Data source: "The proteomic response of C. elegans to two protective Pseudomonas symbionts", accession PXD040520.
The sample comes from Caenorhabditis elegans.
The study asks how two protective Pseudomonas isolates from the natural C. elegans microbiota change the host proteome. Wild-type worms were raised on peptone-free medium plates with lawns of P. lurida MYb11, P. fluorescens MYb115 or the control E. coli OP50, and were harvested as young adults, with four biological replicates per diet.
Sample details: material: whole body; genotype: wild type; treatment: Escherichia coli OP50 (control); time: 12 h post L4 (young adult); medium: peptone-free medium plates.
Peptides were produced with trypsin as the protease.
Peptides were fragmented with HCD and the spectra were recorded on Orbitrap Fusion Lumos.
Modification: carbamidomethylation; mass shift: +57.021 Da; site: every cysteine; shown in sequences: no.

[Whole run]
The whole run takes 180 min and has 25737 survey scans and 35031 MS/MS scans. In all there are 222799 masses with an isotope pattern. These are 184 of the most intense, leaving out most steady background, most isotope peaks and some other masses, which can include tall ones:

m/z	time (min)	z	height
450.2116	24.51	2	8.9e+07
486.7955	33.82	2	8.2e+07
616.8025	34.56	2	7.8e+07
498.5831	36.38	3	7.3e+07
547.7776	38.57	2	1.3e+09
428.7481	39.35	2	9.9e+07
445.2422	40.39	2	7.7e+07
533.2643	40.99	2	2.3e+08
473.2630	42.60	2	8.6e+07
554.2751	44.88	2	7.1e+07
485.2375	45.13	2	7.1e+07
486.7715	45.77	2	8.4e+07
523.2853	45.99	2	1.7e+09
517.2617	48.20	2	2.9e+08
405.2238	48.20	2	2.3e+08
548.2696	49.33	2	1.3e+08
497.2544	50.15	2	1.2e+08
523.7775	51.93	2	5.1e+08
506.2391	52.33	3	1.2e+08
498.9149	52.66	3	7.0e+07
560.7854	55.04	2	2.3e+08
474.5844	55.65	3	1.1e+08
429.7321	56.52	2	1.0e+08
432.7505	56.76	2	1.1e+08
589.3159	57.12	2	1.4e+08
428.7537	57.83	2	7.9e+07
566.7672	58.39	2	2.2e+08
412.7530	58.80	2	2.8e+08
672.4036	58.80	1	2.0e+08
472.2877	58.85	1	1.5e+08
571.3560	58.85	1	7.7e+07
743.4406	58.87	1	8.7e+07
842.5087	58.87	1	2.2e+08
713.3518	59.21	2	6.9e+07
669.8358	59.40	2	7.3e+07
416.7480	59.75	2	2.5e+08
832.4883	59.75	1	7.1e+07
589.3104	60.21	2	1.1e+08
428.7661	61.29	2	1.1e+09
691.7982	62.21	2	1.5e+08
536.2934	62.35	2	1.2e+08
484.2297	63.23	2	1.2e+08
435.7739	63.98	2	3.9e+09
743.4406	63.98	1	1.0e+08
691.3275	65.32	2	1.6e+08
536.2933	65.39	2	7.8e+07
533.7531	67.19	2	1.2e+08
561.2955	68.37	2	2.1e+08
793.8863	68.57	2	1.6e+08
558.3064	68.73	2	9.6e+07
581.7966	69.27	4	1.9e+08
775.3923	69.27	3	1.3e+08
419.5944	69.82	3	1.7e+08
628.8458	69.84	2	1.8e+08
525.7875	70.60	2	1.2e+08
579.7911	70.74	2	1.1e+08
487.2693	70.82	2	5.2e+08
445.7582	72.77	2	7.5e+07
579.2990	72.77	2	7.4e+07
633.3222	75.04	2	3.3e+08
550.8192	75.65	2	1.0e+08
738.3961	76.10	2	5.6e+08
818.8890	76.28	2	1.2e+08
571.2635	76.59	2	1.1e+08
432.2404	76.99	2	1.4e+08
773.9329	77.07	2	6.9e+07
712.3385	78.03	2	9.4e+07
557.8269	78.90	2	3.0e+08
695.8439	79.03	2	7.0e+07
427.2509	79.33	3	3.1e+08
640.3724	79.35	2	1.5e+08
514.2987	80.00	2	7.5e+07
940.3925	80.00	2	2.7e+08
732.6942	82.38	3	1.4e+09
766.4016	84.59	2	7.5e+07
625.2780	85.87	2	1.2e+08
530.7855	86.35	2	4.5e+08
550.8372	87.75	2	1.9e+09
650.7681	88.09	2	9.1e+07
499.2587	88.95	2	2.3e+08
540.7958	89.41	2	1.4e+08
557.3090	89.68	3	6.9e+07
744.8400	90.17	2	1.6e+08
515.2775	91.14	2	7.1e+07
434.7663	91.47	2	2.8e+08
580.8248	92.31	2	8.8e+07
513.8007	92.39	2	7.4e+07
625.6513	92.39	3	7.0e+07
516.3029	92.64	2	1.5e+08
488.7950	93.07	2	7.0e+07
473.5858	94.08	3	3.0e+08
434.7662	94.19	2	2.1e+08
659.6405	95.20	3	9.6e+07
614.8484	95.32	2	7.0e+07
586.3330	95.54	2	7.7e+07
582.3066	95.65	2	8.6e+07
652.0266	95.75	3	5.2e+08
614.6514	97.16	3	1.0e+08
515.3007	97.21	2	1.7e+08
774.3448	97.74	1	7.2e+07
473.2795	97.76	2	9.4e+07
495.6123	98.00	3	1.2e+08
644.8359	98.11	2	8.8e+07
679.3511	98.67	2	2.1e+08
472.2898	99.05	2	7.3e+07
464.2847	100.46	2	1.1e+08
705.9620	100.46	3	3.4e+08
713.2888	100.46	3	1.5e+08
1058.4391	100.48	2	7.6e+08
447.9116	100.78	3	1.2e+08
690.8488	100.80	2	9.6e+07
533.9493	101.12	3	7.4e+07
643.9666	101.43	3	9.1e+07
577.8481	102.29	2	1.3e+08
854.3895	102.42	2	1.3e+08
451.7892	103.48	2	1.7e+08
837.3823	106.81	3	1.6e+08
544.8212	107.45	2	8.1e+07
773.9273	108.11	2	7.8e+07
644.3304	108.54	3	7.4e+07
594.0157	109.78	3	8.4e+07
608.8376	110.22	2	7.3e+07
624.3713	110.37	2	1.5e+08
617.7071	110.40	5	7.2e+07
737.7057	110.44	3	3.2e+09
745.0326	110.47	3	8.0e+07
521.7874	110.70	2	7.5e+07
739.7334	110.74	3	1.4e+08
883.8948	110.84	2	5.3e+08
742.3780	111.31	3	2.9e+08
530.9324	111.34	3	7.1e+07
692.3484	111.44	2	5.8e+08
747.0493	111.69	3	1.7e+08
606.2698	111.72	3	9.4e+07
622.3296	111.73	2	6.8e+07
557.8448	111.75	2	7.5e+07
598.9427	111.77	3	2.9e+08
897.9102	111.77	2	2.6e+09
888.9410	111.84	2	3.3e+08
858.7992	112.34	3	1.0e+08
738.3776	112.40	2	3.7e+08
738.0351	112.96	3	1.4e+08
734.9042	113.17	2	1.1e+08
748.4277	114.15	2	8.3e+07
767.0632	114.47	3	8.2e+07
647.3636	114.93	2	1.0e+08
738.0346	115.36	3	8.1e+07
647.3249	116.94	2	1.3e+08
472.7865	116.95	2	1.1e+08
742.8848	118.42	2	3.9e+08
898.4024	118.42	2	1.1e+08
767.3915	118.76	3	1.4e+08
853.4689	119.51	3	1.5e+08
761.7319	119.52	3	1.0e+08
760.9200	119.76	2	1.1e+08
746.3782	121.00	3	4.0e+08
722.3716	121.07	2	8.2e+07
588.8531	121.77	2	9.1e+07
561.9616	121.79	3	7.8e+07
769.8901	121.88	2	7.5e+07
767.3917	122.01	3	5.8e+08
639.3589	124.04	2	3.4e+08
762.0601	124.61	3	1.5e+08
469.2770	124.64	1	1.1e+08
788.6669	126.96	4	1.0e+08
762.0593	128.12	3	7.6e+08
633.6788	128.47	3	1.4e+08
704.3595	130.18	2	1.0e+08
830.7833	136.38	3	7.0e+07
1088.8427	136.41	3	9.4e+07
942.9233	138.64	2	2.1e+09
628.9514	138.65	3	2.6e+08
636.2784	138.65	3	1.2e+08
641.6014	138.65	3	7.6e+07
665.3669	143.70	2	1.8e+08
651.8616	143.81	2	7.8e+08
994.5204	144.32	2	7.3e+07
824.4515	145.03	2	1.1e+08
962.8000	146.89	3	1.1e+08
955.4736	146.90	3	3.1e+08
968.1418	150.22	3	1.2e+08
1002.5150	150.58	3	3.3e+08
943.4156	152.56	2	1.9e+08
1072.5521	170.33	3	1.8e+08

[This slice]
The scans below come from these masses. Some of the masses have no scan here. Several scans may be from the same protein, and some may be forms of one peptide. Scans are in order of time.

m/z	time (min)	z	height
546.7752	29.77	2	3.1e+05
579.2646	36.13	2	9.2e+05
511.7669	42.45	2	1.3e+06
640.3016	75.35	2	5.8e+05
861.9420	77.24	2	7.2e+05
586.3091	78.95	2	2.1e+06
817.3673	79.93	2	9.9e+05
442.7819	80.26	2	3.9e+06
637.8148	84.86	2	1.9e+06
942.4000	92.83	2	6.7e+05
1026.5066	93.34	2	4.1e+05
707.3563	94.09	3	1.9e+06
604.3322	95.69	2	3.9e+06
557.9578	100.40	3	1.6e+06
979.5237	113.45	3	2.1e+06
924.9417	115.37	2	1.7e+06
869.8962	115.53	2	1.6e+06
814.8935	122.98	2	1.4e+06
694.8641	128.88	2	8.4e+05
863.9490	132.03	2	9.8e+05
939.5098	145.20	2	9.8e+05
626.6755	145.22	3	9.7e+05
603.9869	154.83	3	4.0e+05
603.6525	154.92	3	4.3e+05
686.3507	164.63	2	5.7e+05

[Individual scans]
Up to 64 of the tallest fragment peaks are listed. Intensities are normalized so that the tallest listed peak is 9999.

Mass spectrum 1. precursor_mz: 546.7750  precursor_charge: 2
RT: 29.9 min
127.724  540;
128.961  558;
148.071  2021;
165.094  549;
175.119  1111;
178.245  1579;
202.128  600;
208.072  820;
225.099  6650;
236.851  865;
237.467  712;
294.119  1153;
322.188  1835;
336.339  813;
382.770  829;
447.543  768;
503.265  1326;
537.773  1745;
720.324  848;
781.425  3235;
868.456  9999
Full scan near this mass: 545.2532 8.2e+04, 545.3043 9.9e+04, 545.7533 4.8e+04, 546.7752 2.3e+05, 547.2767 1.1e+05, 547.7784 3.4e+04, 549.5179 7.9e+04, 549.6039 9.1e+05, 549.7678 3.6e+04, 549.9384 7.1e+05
Proposed sequence: SHSGYTLTAR - fairly high
Protein: Fibronectin type-III domain-containing protein (let-805, Q9UB28)
Interpreted peaks: 175.119 y1; 225.099 b2; 294.119 b3-18; 503.265 y9(2+); 537.773 p-18(2+); 781.425 y7; 868.456 y8

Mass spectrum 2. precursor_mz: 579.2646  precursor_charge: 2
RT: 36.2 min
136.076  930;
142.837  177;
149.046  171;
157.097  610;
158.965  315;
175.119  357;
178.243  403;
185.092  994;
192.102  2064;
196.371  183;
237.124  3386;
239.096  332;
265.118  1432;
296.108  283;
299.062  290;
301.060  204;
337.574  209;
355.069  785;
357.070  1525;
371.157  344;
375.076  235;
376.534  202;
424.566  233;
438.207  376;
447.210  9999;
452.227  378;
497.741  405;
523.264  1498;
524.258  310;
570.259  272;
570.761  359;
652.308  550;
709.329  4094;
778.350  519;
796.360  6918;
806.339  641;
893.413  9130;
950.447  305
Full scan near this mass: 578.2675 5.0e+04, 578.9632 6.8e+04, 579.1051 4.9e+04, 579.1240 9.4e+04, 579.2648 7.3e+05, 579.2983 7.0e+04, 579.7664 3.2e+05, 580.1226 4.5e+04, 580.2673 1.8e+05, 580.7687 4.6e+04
Proposed sequence: YTPSGEANYR - high
Protein: Fibronectin type-III domain-containing protein (let-805, Q9UB28)
Interpreted peaks: 136.076 Imm-Y; 157.097 PS-28 internal; 175.119 y1; 185.092 PS internal; 237.124 a2; 265.118 b2; 371.157 PSGE internal; 438.207 y8-18(2+); 447.210 y8(2+); 452.227 y3; 523.264 y4; 570.259 p-18(2+); 570.761 p-18(2+) isotope; 652.308 y5; 709.329 y6; 778.350 y7-18; 796.360 y7; 893.413 y8

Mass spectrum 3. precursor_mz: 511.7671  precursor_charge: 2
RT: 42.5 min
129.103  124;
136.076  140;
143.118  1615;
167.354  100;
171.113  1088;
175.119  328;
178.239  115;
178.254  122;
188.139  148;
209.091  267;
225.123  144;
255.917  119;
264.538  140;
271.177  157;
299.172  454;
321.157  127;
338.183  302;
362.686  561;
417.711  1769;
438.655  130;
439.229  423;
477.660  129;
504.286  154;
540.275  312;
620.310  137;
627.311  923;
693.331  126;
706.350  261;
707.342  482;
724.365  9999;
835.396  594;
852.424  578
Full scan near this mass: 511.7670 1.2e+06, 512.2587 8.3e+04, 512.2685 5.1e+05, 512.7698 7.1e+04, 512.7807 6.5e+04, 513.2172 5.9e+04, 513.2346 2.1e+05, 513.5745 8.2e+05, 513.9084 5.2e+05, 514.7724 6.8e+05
Proposed sequence: GLQPSTTYR - high
Protein: Fibronectin type-III domain-containing protein (let-805, Q9UB28)
Interpreted peaks: 136.076 Imm-Y; 143.118 a2; 171.113 b2; 175.119 y1; 271.177 a3; 299.172 b3; 321.157 y2-17; 338.183 y2; 362.686 y6(2+); 417.711 y7-18(2+); 439.229 y3; 540.275 y4; 627.311 y5; 706.350 y6-18; 707.342 y6-17; 724.365 y6; 835.396 y7-17; 852.424 y7

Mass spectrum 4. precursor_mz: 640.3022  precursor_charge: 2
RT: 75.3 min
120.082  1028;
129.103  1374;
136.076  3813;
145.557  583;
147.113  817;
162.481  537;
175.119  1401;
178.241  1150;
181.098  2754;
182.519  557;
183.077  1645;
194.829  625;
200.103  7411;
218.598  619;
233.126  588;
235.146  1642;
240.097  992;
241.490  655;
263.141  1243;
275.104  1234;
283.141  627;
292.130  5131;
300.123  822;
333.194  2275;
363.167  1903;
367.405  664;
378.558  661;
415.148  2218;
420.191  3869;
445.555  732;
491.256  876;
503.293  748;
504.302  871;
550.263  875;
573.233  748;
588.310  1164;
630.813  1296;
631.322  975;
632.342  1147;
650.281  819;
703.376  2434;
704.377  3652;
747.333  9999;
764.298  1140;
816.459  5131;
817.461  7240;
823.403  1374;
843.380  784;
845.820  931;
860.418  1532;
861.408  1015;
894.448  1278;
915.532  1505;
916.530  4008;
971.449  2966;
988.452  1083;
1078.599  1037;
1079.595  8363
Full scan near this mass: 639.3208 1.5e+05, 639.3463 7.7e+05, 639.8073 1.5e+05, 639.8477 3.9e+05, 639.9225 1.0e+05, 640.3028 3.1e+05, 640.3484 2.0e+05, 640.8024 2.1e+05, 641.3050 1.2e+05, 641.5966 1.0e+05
Proposed sequence: YQQIPSDDWK - high
Protein: Fibronectin type-III domain-containing protein (let-805, Q9UB28)
Interpreted peaks: 129.103 y1-18; 136.076 Imm-Y; 147.113 y1; 275.104 b2-17; 292.130 b2; 333.194 y2; 415.148 PSDD internal; 420.191 b3; 550.263 y9-17(2+); 650.281 y5; 747.333 y6; 860.418 y7; 971.449 y8-17

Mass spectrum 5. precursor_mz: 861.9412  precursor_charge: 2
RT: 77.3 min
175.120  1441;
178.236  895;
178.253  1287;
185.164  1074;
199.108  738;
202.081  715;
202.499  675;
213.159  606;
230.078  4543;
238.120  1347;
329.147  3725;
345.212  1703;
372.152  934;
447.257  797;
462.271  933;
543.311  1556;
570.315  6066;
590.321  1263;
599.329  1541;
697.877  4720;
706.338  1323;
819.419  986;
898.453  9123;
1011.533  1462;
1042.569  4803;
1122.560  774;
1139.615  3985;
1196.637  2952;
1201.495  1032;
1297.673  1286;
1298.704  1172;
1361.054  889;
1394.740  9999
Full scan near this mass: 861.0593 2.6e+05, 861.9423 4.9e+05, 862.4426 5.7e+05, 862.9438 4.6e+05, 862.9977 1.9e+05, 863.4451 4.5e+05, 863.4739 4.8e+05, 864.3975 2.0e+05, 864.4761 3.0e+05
Proposed sequence: NDVPTGPPQNLQSTVR - high
Protein: Fibronectin type-III domain-containing protein (let-805, Q9UB28)
Interpreted peaks: 175.120 y1; 199.108 PT internal; 202.081 a2; 230.078 b2; 329.147 b3; 462.271 y4; 570.315 y10(2+); 590.321 y5; 697.877 y13(2+); 1042.569 y9; 1139.615 y10; 1196.637 y11; 1297.673 y12; 1394.740 y13

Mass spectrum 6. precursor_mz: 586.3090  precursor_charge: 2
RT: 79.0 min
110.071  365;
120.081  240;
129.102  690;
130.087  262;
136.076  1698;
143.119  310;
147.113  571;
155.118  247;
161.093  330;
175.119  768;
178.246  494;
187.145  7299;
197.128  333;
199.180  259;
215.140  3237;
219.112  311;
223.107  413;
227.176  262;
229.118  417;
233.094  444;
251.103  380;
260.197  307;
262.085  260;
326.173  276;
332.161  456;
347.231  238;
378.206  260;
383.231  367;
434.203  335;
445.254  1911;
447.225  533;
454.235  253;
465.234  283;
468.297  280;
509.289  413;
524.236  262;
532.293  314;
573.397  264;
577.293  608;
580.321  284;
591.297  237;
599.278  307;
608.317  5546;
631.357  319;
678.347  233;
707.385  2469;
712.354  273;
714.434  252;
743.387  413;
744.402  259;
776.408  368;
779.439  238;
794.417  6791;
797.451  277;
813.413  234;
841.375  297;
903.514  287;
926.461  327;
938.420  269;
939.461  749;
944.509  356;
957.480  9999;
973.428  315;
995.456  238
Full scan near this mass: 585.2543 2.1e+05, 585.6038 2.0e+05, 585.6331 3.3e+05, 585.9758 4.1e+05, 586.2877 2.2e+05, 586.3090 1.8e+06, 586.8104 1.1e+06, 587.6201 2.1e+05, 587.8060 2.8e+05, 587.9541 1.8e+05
Proposed sequence: TLYSVYGNVR - high
Protein: Fibronectin type-III domain-containing protein (let-805, Q9UB28)
Interpreted peaks: 136.076 Imm-Y; 175.119 y1; 187.145 a2; 197.128 b2-18; 215.140 b2; 223.107 YS-28 internal; 233.094 YS-18 internal; 251.103 YS internal; 378.206 b3; 434.203 VYGN internal; 445.254 y4; 447.225 b4-18; 465.234 b4; 608.317 y5; 707.385 y6; 776.408 y7-18; 794.417 y7; 939.461 y8-18; 957.480 y8

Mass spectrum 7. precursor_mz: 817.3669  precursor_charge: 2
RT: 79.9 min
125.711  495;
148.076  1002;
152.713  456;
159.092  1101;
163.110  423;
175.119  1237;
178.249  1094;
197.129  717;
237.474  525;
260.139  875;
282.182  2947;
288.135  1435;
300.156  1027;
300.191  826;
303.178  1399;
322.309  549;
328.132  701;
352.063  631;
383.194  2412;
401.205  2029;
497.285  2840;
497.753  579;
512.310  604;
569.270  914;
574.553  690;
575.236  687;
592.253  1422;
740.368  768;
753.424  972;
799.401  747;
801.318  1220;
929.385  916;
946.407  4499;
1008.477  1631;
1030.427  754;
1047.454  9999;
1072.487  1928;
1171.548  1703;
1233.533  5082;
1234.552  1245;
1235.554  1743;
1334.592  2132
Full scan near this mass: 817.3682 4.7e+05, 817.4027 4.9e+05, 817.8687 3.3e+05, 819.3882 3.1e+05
Proposed sequence: ADITWTQPECEQR - high
Protein: Fibronectin type-III domain-containing protein (let-805, Q9UB28)
Interpreted peaks: 159.092 Imm-W; 175.119 y1; 260.139 TW-28 internal; 288.135 TW internal; 300.156 b3; 303.178 y2; 383.194 b4-18; 401.205 b4; 569.270 b5-18; 592.253 y4; 801.318 y6-17; 929.385 y7-17; 946.407 y7; 1030.427 y8-17; 1047.454 y8; 1233.533 y9; 1334.592 y10

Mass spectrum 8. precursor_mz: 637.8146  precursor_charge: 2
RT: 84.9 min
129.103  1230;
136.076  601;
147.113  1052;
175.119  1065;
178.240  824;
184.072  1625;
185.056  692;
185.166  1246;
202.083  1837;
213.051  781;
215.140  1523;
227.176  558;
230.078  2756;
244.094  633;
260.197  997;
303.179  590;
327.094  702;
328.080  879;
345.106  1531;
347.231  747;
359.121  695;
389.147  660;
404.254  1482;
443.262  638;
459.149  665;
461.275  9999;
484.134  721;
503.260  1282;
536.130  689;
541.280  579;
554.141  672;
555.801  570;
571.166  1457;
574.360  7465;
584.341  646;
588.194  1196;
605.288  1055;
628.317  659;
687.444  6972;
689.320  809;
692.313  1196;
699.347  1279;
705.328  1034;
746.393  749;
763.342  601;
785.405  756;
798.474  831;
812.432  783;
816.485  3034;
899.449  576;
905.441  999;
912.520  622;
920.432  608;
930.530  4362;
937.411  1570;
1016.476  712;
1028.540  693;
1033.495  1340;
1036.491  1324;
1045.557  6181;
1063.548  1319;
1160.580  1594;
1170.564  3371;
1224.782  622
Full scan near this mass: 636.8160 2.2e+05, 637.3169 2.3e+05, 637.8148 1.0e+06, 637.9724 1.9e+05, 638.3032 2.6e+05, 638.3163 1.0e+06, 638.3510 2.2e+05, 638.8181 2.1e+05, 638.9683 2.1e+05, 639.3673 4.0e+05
Proposed sequence: NDDNELLGGSLK - high
Protein: Fibronectin type-III domain-containing protein (let-805, Q9UB28)
Interpreted peaks: 129.103 y1-18; 147.113 y1; 202.083 a2; 213.051 b2-17; 227.176 LL internal; 230.078 b2; 244.094 NE internal; 260.197 y2; 327.094 b3-18; 328.080 b3-17; 345.106 b3; 347.231 y3; 359.121 DNE internal; 404.254 y4; 443.262 y5-18; 459.149 b4; 461.275 y5; 571.166 b5-17; 574.360 y6; 588.194 b5; 687.444 y7; 798.474 y8-18; 816.485 y8; 912.520 y9-18; 930.530 y9; 1028.540 y10-17; 1045.557 y10; 1160.580 y11

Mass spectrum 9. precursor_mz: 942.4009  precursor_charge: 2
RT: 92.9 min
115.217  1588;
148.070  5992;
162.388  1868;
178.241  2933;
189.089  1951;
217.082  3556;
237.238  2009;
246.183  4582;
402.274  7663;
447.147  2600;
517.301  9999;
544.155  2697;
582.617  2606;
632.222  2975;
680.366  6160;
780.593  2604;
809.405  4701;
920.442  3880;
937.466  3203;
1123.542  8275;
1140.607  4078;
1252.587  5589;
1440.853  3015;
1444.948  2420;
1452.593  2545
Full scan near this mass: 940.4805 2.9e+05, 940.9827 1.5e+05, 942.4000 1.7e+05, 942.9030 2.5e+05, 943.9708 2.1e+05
Proposed sequence: SEDDNAEWQEYN(deam)GVVK - high
Protein: Fibronectin type-III domain-containing protein (let-805, Q9UB28)
Interpreted peaks: 189.089 a2; 217.082 b2; 246.183 y2; 402.274 y4; 517.301 y5; 544.155 b5-17; 632.222 b6; 680.366 y6; 809.405 y7; 920.442 y8-17; 937.466 y8; 1123.542 y9; 1252.587 y10

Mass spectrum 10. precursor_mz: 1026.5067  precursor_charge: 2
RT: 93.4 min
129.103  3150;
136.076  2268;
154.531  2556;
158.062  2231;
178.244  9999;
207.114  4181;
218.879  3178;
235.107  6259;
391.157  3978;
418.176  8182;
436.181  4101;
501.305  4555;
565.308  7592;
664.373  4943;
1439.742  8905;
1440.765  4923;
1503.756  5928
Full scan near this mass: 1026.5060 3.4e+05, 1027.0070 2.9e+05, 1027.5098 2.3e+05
Proposed sequence: AYNSIGGGPNTENLVVM(ox)TAK - fairly high
Protein: Fibronectin type-III domain-containing protein (let-805, Q9UB28)
Interpreted peaks: 129.103 y1-18; 136.076 Imm-Y; 207.114 a2; 235.107 b2; 418.176 b4-18; 436.181 b4; 501.305 y5-64; 565.308 y5; 664.373 y6; 1503.756 y15

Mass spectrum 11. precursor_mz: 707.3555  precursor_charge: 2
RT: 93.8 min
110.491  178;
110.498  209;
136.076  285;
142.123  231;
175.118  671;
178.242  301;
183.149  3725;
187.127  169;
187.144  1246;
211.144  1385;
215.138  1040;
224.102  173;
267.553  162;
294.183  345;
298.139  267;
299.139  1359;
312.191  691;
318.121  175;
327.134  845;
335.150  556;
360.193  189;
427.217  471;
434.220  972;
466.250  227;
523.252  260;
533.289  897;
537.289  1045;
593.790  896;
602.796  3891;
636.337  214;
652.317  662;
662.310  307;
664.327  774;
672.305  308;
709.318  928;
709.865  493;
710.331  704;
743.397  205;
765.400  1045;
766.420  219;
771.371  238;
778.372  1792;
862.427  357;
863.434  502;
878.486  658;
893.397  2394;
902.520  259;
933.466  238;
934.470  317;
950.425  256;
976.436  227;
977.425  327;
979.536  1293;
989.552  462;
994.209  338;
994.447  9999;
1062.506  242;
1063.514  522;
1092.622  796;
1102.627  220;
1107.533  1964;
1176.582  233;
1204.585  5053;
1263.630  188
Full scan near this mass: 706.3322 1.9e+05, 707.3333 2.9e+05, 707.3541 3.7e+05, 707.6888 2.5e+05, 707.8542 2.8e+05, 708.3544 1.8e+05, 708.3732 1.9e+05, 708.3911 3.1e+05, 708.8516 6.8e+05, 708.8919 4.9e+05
Proposed sequence: VRYTPSGEANYR isolated at M+1 - medium; else VYRTPSGEANYR isolated at M+1 - very low
The peaks leave doubt about the order of one residue pair.
Protein: Fibronectin type-III domain-containing protein (let-805, Q9UB28), if the peptide is right
Interpreted peaks, taking the likeliest candidate: 136.076 Imm-Y; 175.118 y1; 523.252 y4; 652.317 y5; 709.318 y6; 743.397 b7-18; 893.397 y8; 976.436 y9-18; 977.425 y9-17; 994.447 y9

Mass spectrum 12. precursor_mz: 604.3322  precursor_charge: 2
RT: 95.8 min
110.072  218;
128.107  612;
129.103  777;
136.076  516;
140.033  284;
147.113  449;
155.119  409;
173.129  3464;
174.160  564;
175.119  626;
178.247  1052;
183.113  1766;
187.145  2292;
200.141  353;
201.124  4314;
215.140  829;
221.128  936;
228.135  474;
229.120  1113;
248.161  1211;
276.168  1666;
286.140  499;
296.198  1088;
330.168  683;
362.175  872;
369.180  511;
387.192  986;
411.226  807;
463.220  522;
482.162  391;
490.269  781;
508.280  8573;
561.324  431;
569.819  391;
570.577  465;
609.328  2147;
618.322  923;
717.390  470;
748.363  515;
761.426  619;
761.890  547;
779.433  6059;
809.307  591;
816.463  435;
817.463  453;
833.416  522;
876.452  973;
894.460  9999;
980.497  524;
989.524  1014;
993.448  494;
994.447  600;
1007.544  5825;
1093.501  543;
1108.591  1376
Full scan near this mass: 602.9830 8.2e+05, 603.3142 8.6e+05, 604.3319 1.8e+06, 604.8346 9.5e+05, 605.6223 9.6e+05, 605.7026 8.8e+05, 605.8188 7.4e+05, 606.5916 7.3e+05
Proposed sequence: VTIDGLTPYTK - high
Protein: Fibronectin type-III domain-containing protein (let-805, Q9UB28)
Interpreted peaks: 129.103 y1-18; 136.076 Imm-Y; 147.113 y1; 173.129 a2; 183.113 b2-18; 187.145 TI-28 internal; 201.124 b2; 215.140 TI internal; 229.120 ID internal; 248.161 y2; 286.140 IDG internal; 296.198 b3-18; 330.168 TID internal; 362.175 TPY internal; 387.192 TIDG internal; 411.226 y3; 463.220 TPYT internal; 490.269 y4-18; 508.280 y4; 609.328 y5; 761.426 y7-18; 779.433 y7; 876.452 y8-18; 894.460 y8; 989.524 y9-18; 1007.544 y9; 1108.591 y10

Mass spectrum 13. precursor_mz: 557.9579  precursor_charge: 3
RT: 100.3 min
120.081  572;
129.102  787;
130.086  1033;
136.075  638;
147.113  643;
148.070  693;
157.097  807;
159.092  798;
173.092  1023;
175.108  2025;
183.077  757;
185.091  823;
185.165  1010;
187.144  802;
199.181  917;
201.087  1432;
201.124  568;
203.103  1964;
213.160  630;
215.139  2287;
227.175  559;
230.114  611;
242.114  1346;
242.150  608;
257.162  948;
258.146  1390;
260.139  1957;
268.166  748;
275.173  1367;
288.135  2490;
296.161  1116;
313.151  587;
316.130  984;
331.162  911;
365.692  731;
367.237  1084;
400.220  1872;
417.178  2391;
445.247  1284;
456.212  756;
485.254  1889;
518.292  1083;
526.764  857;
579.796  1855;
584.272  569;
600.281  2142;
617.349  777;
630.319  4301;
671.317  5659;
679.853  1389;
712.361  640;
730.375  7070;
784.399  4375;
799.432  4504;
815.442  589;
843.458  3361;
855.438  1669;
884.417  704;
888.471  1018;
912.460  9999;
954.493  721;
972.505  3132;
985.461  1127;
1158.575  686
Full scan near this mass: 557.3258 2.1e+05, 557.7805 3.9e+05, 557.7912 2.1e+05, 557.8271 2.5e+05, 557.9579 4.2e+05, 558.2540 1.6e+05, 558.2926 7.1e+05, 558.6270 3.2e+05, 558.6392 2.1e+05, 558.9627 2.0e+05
Proposed sequence: EALVTWELPDKDQK - high
Protein: Fibronectin type-III domain-containing protein (let-805, Q9UB28)
Interpreted peaks: 129.102 y1-18; 130.086 y1-17; 147.113 y1; 159.092 Imm-W; 173.092 a2; 183.077 b2-18; 201.087 b2; 257.162 y2-18; 258.146 y2-17; 275.173 y2; 296.161 b3-18; 365.692 y6(2+); 417.178 TWE internal; 456.212 PDKD internal; 518.292 y4; 579.796 y9(2+); 584.272 PDKDQ internal; 630.319 y10(2+); 679.853 y11(2+); 712.361 y6-18; 730.375 y6; 843.458 y7; 954.493 y8-18; 972.505 y8; 1158.575 y9
Another precursor seems to contribute: TTGALADYFR (2+, m/z 557.78): 203.103 b2; 331.162 b4; 485.254 y3; 600.281 y4; 671.317 y5; 784.399 y6; 855.438 y7; 912.460 y8

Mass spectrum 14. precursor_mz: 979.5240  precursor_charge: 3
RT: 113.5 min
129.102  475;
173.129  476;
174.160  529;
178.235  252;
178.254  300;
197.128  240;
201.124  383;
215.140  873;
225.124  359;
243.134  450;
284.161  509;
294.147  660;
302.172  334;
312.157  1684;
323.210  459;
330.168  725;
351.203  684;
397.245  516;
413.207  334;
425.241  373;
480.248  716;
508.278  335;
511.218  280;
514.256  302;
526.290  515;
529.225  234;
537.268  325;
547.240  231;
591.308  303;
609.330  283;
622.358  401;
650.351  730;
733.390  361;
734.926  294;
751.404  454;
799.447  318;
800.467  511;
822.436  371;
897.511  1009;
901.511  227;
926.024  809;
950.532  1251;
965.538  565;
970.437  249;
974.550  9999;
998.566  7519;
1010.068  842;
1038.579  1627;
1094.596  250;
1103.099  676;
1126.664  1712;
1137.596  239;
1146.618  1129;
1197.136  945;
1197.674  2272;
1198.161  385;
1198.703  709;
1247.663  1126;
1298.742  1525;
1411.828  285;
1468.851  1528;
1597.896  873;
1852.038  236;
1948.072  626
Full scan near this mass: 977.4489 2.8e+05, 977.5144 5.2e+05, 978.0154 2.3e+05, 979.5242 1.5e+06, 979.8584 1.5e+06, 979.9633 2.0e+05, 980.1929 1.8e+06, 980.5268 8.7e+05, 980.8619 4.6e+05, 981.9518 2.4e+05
Proposed sequence: ELSITTSEGAPGPVEGLTAKPTGPTSIVAR - high
Protein: Fibronectin type-III domain-containing protein (let-805, Q9UB28)
Interpreted peaks: 173.129 LS-28 internal; 197.128 PV internal; 201.124 LS internal; 215.140 a2; 225.124 b2-18; 243.134 b2; 302.172 a3; 312.157 b3-18; 330.168 b3; 351.203 PGPV internal; 425.241 b4-18; 480.248 PGPVE internal; 526.290 b5-18; 537.268 PGPVEG internal; 734.926 y15(2+); 799.447 y16(2+); 800.467 y8; 897.511 y18(2+); 901.511 y9; 926.024 y19(2+); 965.538 y20-18(2+); 974.550 y20(2+); 998.566 y10; 1010.068 y21(2+); 1038.579 y22(2+); 1094.596 y23-17(2+); 1103.099 y23(2+); 1126.664 y11; 1146.618 y24(2+); 1197.136 y25(2+); 1247.663 y26(2+); 1298.742 y13; 1411.828 y14; 1468.851 y15; 1597.896 y16

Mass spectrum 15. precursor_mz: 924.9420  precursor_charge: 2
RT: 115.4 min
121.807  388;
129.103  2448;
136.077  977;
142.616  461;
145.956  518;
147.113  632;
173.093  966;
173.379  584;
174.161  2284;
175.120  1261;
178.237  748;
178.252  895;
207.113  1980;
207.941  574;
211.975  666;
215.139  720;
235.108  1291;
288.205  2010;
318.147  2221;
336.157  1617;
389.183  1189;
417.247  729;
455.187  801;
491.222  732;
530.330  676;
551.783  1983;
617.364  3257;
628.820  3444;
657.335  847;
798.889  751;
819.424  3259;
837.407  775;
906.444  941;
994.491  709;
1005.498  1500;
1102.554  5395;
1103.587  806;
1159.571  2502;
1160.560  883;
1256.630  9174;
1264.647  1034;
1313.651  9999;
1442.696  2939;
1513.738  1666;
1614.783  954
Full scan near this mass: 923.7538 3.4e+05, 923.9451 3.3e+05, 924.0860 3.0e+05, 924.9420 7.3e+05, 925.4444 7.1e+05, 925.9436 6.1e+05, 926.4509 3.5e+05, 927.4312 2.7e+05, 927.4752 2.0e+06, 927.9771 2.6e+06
Proposed sequence: AYTAEGPGPWSDSLEIR - high
Protein: Fibronectin type-III domain-containing protein (let-805, Q9UB28)
Interpreted peaks: 136.077 Imm-Y; 173.093 TA internal; 175.120 y1; 207.113 a2; 235.108 b2; 288.205 y2; 318.147 b3-18; 336.157 b3; 389.183 b4-18; 417.247 y3; 530.330 y4; 551.783 y9(2+); 617.364 y5; 628.820 y11(2+); 657.335 y12(2+); 798.889 y15-18(2+); 819.424 y7; 1005.498 y8; 1102.554 y9; 1159.571 y10; 1256.630 y11; 1313.651 y12; 1442.696 y13; 1513.738 y14; 1614.783 y15

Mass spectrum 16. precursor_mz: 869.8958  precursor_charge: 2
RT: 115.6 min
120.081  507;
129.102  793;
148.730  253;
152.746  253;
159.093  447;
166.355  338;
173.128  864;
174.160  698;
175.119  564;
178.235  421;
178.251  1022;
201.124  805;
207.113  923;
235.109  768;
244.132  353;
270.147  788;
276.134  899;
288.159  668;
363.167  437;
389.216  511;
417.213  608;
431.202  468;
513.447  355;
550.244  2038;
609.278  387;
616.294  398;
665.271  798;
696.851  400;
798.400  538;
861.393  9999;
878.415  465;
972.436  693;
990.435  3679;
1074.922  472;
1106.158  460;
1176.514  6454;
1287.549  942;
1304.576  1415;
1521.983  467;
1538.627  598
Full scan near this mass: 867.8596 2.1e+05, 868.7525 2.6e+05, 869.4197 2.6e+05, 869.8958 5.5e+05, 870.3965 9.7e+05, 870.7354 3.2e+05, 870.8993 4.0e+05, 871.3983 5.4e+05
Proposed sequence: SLSFQWEPVDCSQR - high
Protein: Fibronectin type-III domain-containing protein (let-805, Q9UB28)
Interpreted peaks: 120.081 Imm-F; 159.093 Imm-W; 173.128 a2; 175.119 y1; 201.124 b2; 207.113 SF-28 internal; 235.109 SF internal; 270.147 b3-18; 276.134 FQ internal; 288.159 b3; 363.167 SFQ internal; 417.213 b4-18; 431.202 y7(2+); 550.244 y4; 665.271 y5; 861.393 y7; 878.415 b7; 972.436 y8-18; 990.435 y8; 1176.514 y9; 1287.549 y10-17; 1304.576 y10

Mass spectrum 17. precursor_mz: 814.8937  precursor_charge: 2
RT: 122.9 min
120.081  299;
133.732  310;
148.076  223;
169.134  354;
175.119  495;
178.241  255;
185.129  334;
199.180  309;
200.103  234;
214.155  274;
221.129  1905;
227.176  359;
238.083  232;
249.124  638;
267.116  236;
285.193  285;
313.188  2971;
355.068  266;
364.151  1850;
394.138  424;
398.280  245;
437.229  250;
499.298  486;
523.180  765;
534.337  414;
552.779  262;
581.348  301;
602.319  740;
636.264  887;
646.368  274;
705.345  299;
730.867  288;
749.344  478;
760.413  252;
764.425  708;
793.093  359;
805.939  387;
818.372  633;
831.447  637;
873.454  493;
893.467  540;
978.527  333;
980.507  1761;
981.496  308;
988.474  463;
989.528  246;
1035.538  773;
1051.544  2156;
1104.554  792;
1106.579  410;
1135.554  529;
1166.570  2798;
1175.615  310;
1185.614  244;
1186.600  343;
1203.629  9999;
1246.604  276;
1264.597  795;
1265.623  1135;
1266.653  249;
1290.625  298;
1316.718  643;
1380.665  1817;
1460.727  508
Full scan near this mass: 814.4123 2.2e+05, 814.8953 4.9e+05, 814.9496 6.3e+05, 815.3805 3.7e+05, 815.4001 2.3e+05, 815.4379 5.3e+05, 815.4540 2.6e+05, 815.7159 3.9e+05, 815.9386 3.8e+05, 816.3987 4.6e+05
Proposed sequence: TFDVDASETEFVIR - high
Protein: Fibronectin type-III domain-containing protein (let-805, Q9UB28)
Interpreted peaks: 120.081 Imm-F; 175.119 y1; 221.129 a2; 249.124 b2; 364.151 b3; 534.337 y4; 764.425 y6; 893.467 y7; 980.507 y8; 1051.544 y9; 1166.570 y10; 1380.665 y12
Another precursor seems to contribute: LAQIPAGFANFPAGVR (2+, m/z 814.95): 185.129 b2; 313.188 b3; 499.298 y5; 646.368 y6; 760.413 y7; 831.447 y8; 1035.538 y10; 1106.579 y11; 1203.629 y12; 1316.718 y13

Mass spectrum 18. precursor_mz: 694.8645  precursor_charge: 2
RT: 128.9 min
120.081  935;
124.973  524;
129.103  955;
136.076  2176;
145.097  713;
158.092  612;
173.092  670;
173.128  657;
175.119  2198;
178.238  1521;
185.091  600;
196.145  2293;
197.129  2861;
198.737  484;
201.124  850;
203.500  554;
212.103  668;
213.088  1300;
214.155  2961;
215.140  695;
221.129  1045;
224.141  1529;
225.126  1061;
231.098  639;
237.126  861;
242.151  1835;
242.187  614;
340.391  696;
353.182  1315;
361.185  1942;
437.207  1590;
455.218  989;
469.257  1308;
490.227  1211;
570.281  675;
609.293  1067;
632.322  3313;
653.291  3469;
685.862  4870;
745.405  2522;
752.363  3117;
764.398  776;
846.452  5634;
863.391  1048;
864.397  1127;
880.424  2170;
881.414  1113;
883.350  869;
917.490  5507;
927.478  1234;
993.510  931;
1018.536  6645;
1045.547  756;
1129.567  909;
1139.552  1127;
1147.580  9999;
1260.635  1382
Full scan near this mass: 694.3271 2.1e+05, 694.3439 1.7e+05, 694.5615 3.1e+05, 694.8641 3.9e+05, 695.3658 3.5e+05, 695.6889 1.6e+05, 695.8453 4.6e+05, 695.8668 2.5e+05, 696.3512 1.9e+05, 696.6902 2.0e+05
Proposed sequence: QLETATLYFFR - high
Protein: Fibronectin type-III domain-containing protein (let-805, Q9UB28)
Interpreted peaks: 120.081 Imm-F; 136.076 Imm-Y; 145.097 TA-28 internal; 158.092 y1-17; 173.092 TA internal; 175.119 y1; 197.129 TL-18 internal; 213.088 ET-18 internal; 214.155 a2; 215.140 TL internal; 224.141 b2-18; 225.126 b2-17; 231.098 ET internal; 242.151 b2; 353.182 b3-18; 455.218 b4-17; 469.257 y3; 632.322 y4; 685.862 p-18(2+); 745.405 y5; 846.452 y6; 917.490 y7; 1018.536 y8; 1129.567 y9-18; 1147.580 y9

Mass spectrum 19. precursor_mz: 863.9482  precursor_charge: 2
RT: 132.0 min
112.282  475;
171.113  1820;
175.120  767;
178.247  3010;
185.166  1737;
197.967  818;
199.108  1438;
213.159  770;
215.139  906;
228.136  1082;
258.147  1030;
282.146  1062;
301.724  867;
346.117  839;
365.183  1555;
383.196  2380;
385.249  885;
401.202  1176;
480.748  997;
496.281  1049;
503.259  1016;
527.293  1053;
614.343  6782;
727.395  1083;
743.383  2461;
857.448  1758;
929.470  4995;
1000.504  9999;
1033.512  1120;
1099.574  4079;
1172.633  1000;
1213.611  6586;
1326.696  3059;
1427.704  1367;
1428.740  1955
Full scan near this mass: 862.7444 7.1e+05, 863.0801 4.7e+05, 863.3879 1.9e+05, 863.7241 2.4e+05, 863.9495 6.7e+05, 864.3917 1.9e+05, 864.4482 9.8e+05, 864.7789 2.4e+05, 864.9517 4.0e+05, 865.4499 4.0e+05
Proposed sequence: TPTTLNVAWEPVWGR - high
Protein: Fibronectin type-III domain-containing protein (let-805, Q9UB28)
Interpreted peaks: 171.113 a2; 175.120 y1; 199.108 b2; 215.139 TL internal; 228.136 LN internal; 282.146 b3-18; 383.196 b4-18; 401.202 b4; 496.281 b5-18; 614.343 y5; 727.395 b7; 743.383 y6; 929.470 y7; 1000.504 y8; 1099.574 y9; 1213.611 y10; 1326.696 y11

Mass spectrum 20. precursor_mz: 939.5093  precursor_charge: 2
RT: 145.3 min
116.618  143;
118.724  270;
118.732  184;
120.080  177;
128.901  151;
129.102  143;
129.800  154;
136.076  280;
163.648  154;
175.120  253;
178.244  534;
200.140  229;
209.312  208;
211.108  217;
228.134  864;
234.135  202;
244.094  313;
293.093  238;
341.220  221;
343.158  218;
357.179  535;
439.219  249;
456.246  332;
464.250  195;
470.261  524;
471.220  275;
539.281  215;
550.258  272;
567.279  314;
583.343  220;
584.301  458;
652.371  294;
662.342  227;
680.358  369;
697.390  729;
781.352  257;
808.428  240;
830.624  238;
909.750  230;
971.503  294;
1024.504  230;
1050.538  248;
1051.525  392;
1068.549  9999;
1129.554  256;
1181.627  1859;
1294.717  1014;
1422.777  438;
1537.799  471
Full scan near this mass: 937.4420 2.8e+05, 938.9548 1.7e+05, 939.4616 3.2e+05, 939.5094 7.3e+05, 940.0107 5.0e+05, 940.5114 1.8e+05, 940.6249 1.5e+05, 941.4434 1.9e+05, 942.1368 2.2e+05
Proposed sequence: LNLDQLIPYTQYQIR - high
Protein: Fibronectin type-III domain-containing protein (let-805, Q9UB28)
Interpreted peaks: 136.076 Imm-Y; 175.120 y1; 200.140 a2; 211.108 b2-17; 228.134 b2; 244.094 DQ internal; 341.220 b3; 357.179 LDQ internal; 439.219 b4-17; 456.246 b4; 470.261 LDQL internal; 471.220 NLDQ internal; 567.279 b5-17; 584.301 b5; 680.358 b6-17; 697.390 b6; 781.352 PYTQYQ internal; 808.428 y6; 971.503 y7; 1050.538 y8-18; 1051.525 y8-17; 1068.549 y8; 1181.627 y9; 1294.717 y10; 1422.777 y11; 1537.799 y12

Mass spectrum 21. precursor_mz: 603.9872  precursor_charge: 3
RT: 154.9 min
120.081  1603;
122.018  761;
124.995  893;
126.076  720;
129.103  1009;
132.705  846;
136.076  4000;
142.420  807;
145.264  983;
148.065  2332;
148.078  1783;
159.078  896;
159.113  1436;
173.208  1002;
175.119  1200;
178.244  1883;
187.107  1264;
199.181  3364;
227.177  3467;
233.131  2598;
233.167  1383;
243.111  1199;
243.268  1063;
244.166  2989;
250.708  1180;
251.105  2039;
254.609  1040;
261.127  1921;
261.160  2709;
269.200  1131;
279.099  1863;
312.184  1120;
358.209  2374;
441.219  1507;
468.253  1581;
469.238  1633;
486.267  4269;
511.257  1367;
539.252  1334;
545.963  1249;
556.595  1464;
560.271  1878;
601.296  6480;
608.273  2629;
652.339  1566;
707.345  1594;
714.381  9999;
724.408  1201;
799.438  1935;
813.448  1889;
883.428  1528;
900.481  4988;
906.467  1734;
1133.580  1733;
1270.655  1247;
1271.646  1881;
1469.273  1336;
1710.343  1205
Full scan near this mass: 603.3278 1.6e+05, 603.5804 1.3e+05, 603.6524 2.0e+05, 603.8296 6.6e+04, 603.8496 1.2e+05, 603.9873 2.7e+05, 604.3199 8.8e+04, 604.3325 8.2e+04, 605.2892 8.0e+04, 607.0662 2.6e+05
Proposed sequence: YDIFISVASVLDQNPK isolated at M+1 - high
Protein: Fibronectin type-III domain-containing protein (let-805, Q9UB28)
Interpreted peaks: 120.081 Imm-F; 129.103 y1-18; 136.076 Imm-Y; 159.078 AS internal; 159.113 SV-28 internal; 187.107 SV internal; 233.167 IF-28 internal; 243.111 QN internal; 244.166 y2; 251.105 a2; 261.160 IF internal; 279.099 b2; 358.209 y3; 469.238 y4-17; 486.267 y4; 511.257 a4; 539.252 b4; 601.296 y5; 652.339 b5; 714.381 y6; 813.448 y7; 900.481 y8

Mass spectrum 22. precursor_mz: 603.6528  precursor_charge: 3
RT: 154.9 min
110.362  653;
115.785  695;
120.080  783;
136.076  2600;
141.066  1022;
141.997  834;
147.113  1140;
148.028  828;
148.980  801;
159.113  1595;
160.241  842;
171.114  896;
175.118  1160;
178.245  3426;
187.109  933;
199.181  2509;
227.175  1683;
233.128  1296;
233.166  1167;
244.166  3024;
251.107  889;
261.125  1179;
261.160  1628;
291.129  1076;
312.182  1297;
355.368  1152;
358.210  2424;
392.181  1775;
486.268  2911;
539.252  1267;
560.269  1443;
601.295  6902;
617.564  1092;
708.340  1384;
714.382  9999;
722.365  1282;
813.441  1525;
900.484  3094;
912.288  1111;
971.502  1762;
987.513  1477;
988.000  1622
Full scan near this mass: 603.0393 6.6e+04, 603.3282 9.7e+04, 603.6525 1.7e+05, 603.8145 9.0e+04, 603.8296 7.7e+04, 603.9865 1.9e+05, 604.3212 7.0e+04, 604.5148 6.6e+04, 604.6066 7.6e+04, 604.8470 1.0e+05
Proposed sequence: YDIFISVASVLDQNPK - high
Protein: Fibronectin type-III domain-containing protein (let-805, Q9UB28)
Interpreted peaks: 120.080 Imm-F; 136.076 Imm-Y; 147.113 y1; 159.113 SV-28 internal; 171.114 VA internal; 187.109 SV internal; 233.166 IF-28 internal; 244.166 y2; 251.107 a2; 261.160 IF internal; 358.210 y3; 392.181 b3; 486.268 y4; 539.252 b4; 601.295 y5; 714.382 y6; 813.441 y7; 900.484 y8; 971.502 y9

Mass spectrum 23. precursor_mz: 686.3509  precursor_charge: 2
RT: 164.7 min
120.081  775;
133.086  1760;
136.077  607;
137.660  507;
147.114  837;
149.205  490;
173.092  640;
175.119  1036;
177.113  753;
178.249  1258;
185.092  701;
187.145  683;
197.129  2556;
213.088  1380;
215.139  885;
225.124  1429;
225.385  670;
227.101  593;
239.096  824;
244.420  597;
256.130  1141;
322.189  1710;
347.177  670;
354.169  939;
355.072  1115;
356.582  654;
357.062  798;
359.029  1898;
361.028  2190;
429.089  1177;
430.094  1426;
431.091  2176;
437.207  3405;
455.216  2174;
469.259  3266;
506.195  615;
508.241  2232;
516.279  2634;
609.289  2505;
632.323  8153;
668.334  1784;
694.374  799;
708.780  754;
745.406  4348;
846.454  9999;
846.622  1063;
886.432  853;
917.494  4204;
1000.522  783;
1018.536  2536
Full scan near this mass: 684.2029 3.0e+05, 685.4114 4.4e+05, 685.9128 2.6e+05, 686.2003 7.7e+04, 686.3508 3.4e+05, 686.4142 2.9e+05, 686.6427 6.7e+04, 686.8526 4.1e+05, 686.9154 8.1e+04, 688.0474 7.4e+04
Against scan 18, this peptide measures about 17.03 Da lighter. Recurring here: that scan's y1, y3, y4, y5, y6, y7 and y8. Shifted by that mass: that scan's b2 to 225.124.
Proposed sequence: (pyro)-QLETATLYFFR - high
Protein: Fibronectin type-III domain-containing protein (let-805, Q9UB28)
Interpreted peaks: 120.081 Imm-F; 136.077 Imm-Y; 173.092 TA internal; 175.119 y1; 187.145 TL-28 internal; 197.129 a2; 215.139 TL internal; 225.124 b2; 322.189 y2; 354.169 b3; 437.207 b4-18; 455.216 b4; 469.259 y3; 508.241 b5-18; 609.289 b6-18; 632.323 y4; 745.406 y5; 846.454 y6; 886.432 b8-17; 917.494 y7; 1000.522 y8-18; 1018.536 y8

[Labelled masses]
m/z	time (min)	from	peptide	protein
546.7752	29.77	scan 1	SHSGYTLTAR	let-805
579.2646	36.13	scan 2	YTPSGEANYR	let-805
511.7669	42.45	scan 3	GLQPSTTYR	let-805
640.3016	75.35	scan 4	YQQIPSDDWK	let-805
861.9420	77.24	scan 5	NDVPTGPPQNLQSTVR	let-805
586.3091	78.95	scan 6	TLYSVYGNVR	let-805
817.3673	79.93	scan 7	ADITWTQPECEQR	let-805
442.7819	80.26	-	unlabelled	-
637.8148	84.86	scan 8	NDDNELLGGSLK	let-805
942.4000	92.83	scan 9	SEDDNAEWQEYN(deam)GVVK	let-805
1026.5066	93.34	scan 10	AYNSIGGGPNTENLVVM(ox)TAK	let-805
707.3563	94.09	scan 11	VRYTPSGEANYR isolated at M+1 (uncertain)	let-805, if the peptide is right
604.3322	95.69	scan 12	VTIDGLTPYTK	let-805
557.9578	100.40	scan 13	EALVTWELPDKDQK	let-805
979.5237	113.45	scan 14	ELSITTSEGAPGPVEGLTAKPTGPTSIVAR	let-805
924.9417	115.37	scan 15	AYTAEGPGPWSDSLEIR	let-805
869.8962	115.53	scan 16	SLSFQWEPVDCSQR	let-805
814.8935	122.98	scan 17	TFDVDASETEFVIR	let-805
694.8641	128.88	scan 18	QLETATLYFFR	let-805
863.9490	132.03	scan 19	TPTTLNVAWEPVWGR	let-805
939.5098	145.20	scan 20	LNLDQLIPYTQYQIR	let-805
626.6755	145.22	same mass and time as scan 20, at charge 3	LNLDQLIPYTQYQIR	let-805
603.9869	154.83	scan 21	YDIFISVASVLDQNPK isolated at M+1	let-805
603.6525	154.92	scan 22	YDIFISVASVLDQNPK	let-805
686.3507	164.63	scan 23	(pyro)-QLETATLYFFR	let-805

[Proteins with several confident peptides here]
- Scans 1, 2, 3, 4, 5, 6, 7, 8, 9, 10, 12, 13, 14, 15, 16, 17, 18, 19, 20, 21, 22 and 23: 20 peptides of Fibronectin type-III domain-containing protein (let-805, Q9UB28). These scans cover residues 2031-2044, 2076-2086, 2093-2112, 2153-2162, 2512-2541, 2639-2651, 2681-2695, 2757-2766, 2869-2884, 2898-2908, 3049-3062, 3140-3155, 3220-3236, 3319-3327, 3352-3363, 3389-3404, 3573-3607 and 3613-3626 of its 4450 residues. Scan 11 may belong here too.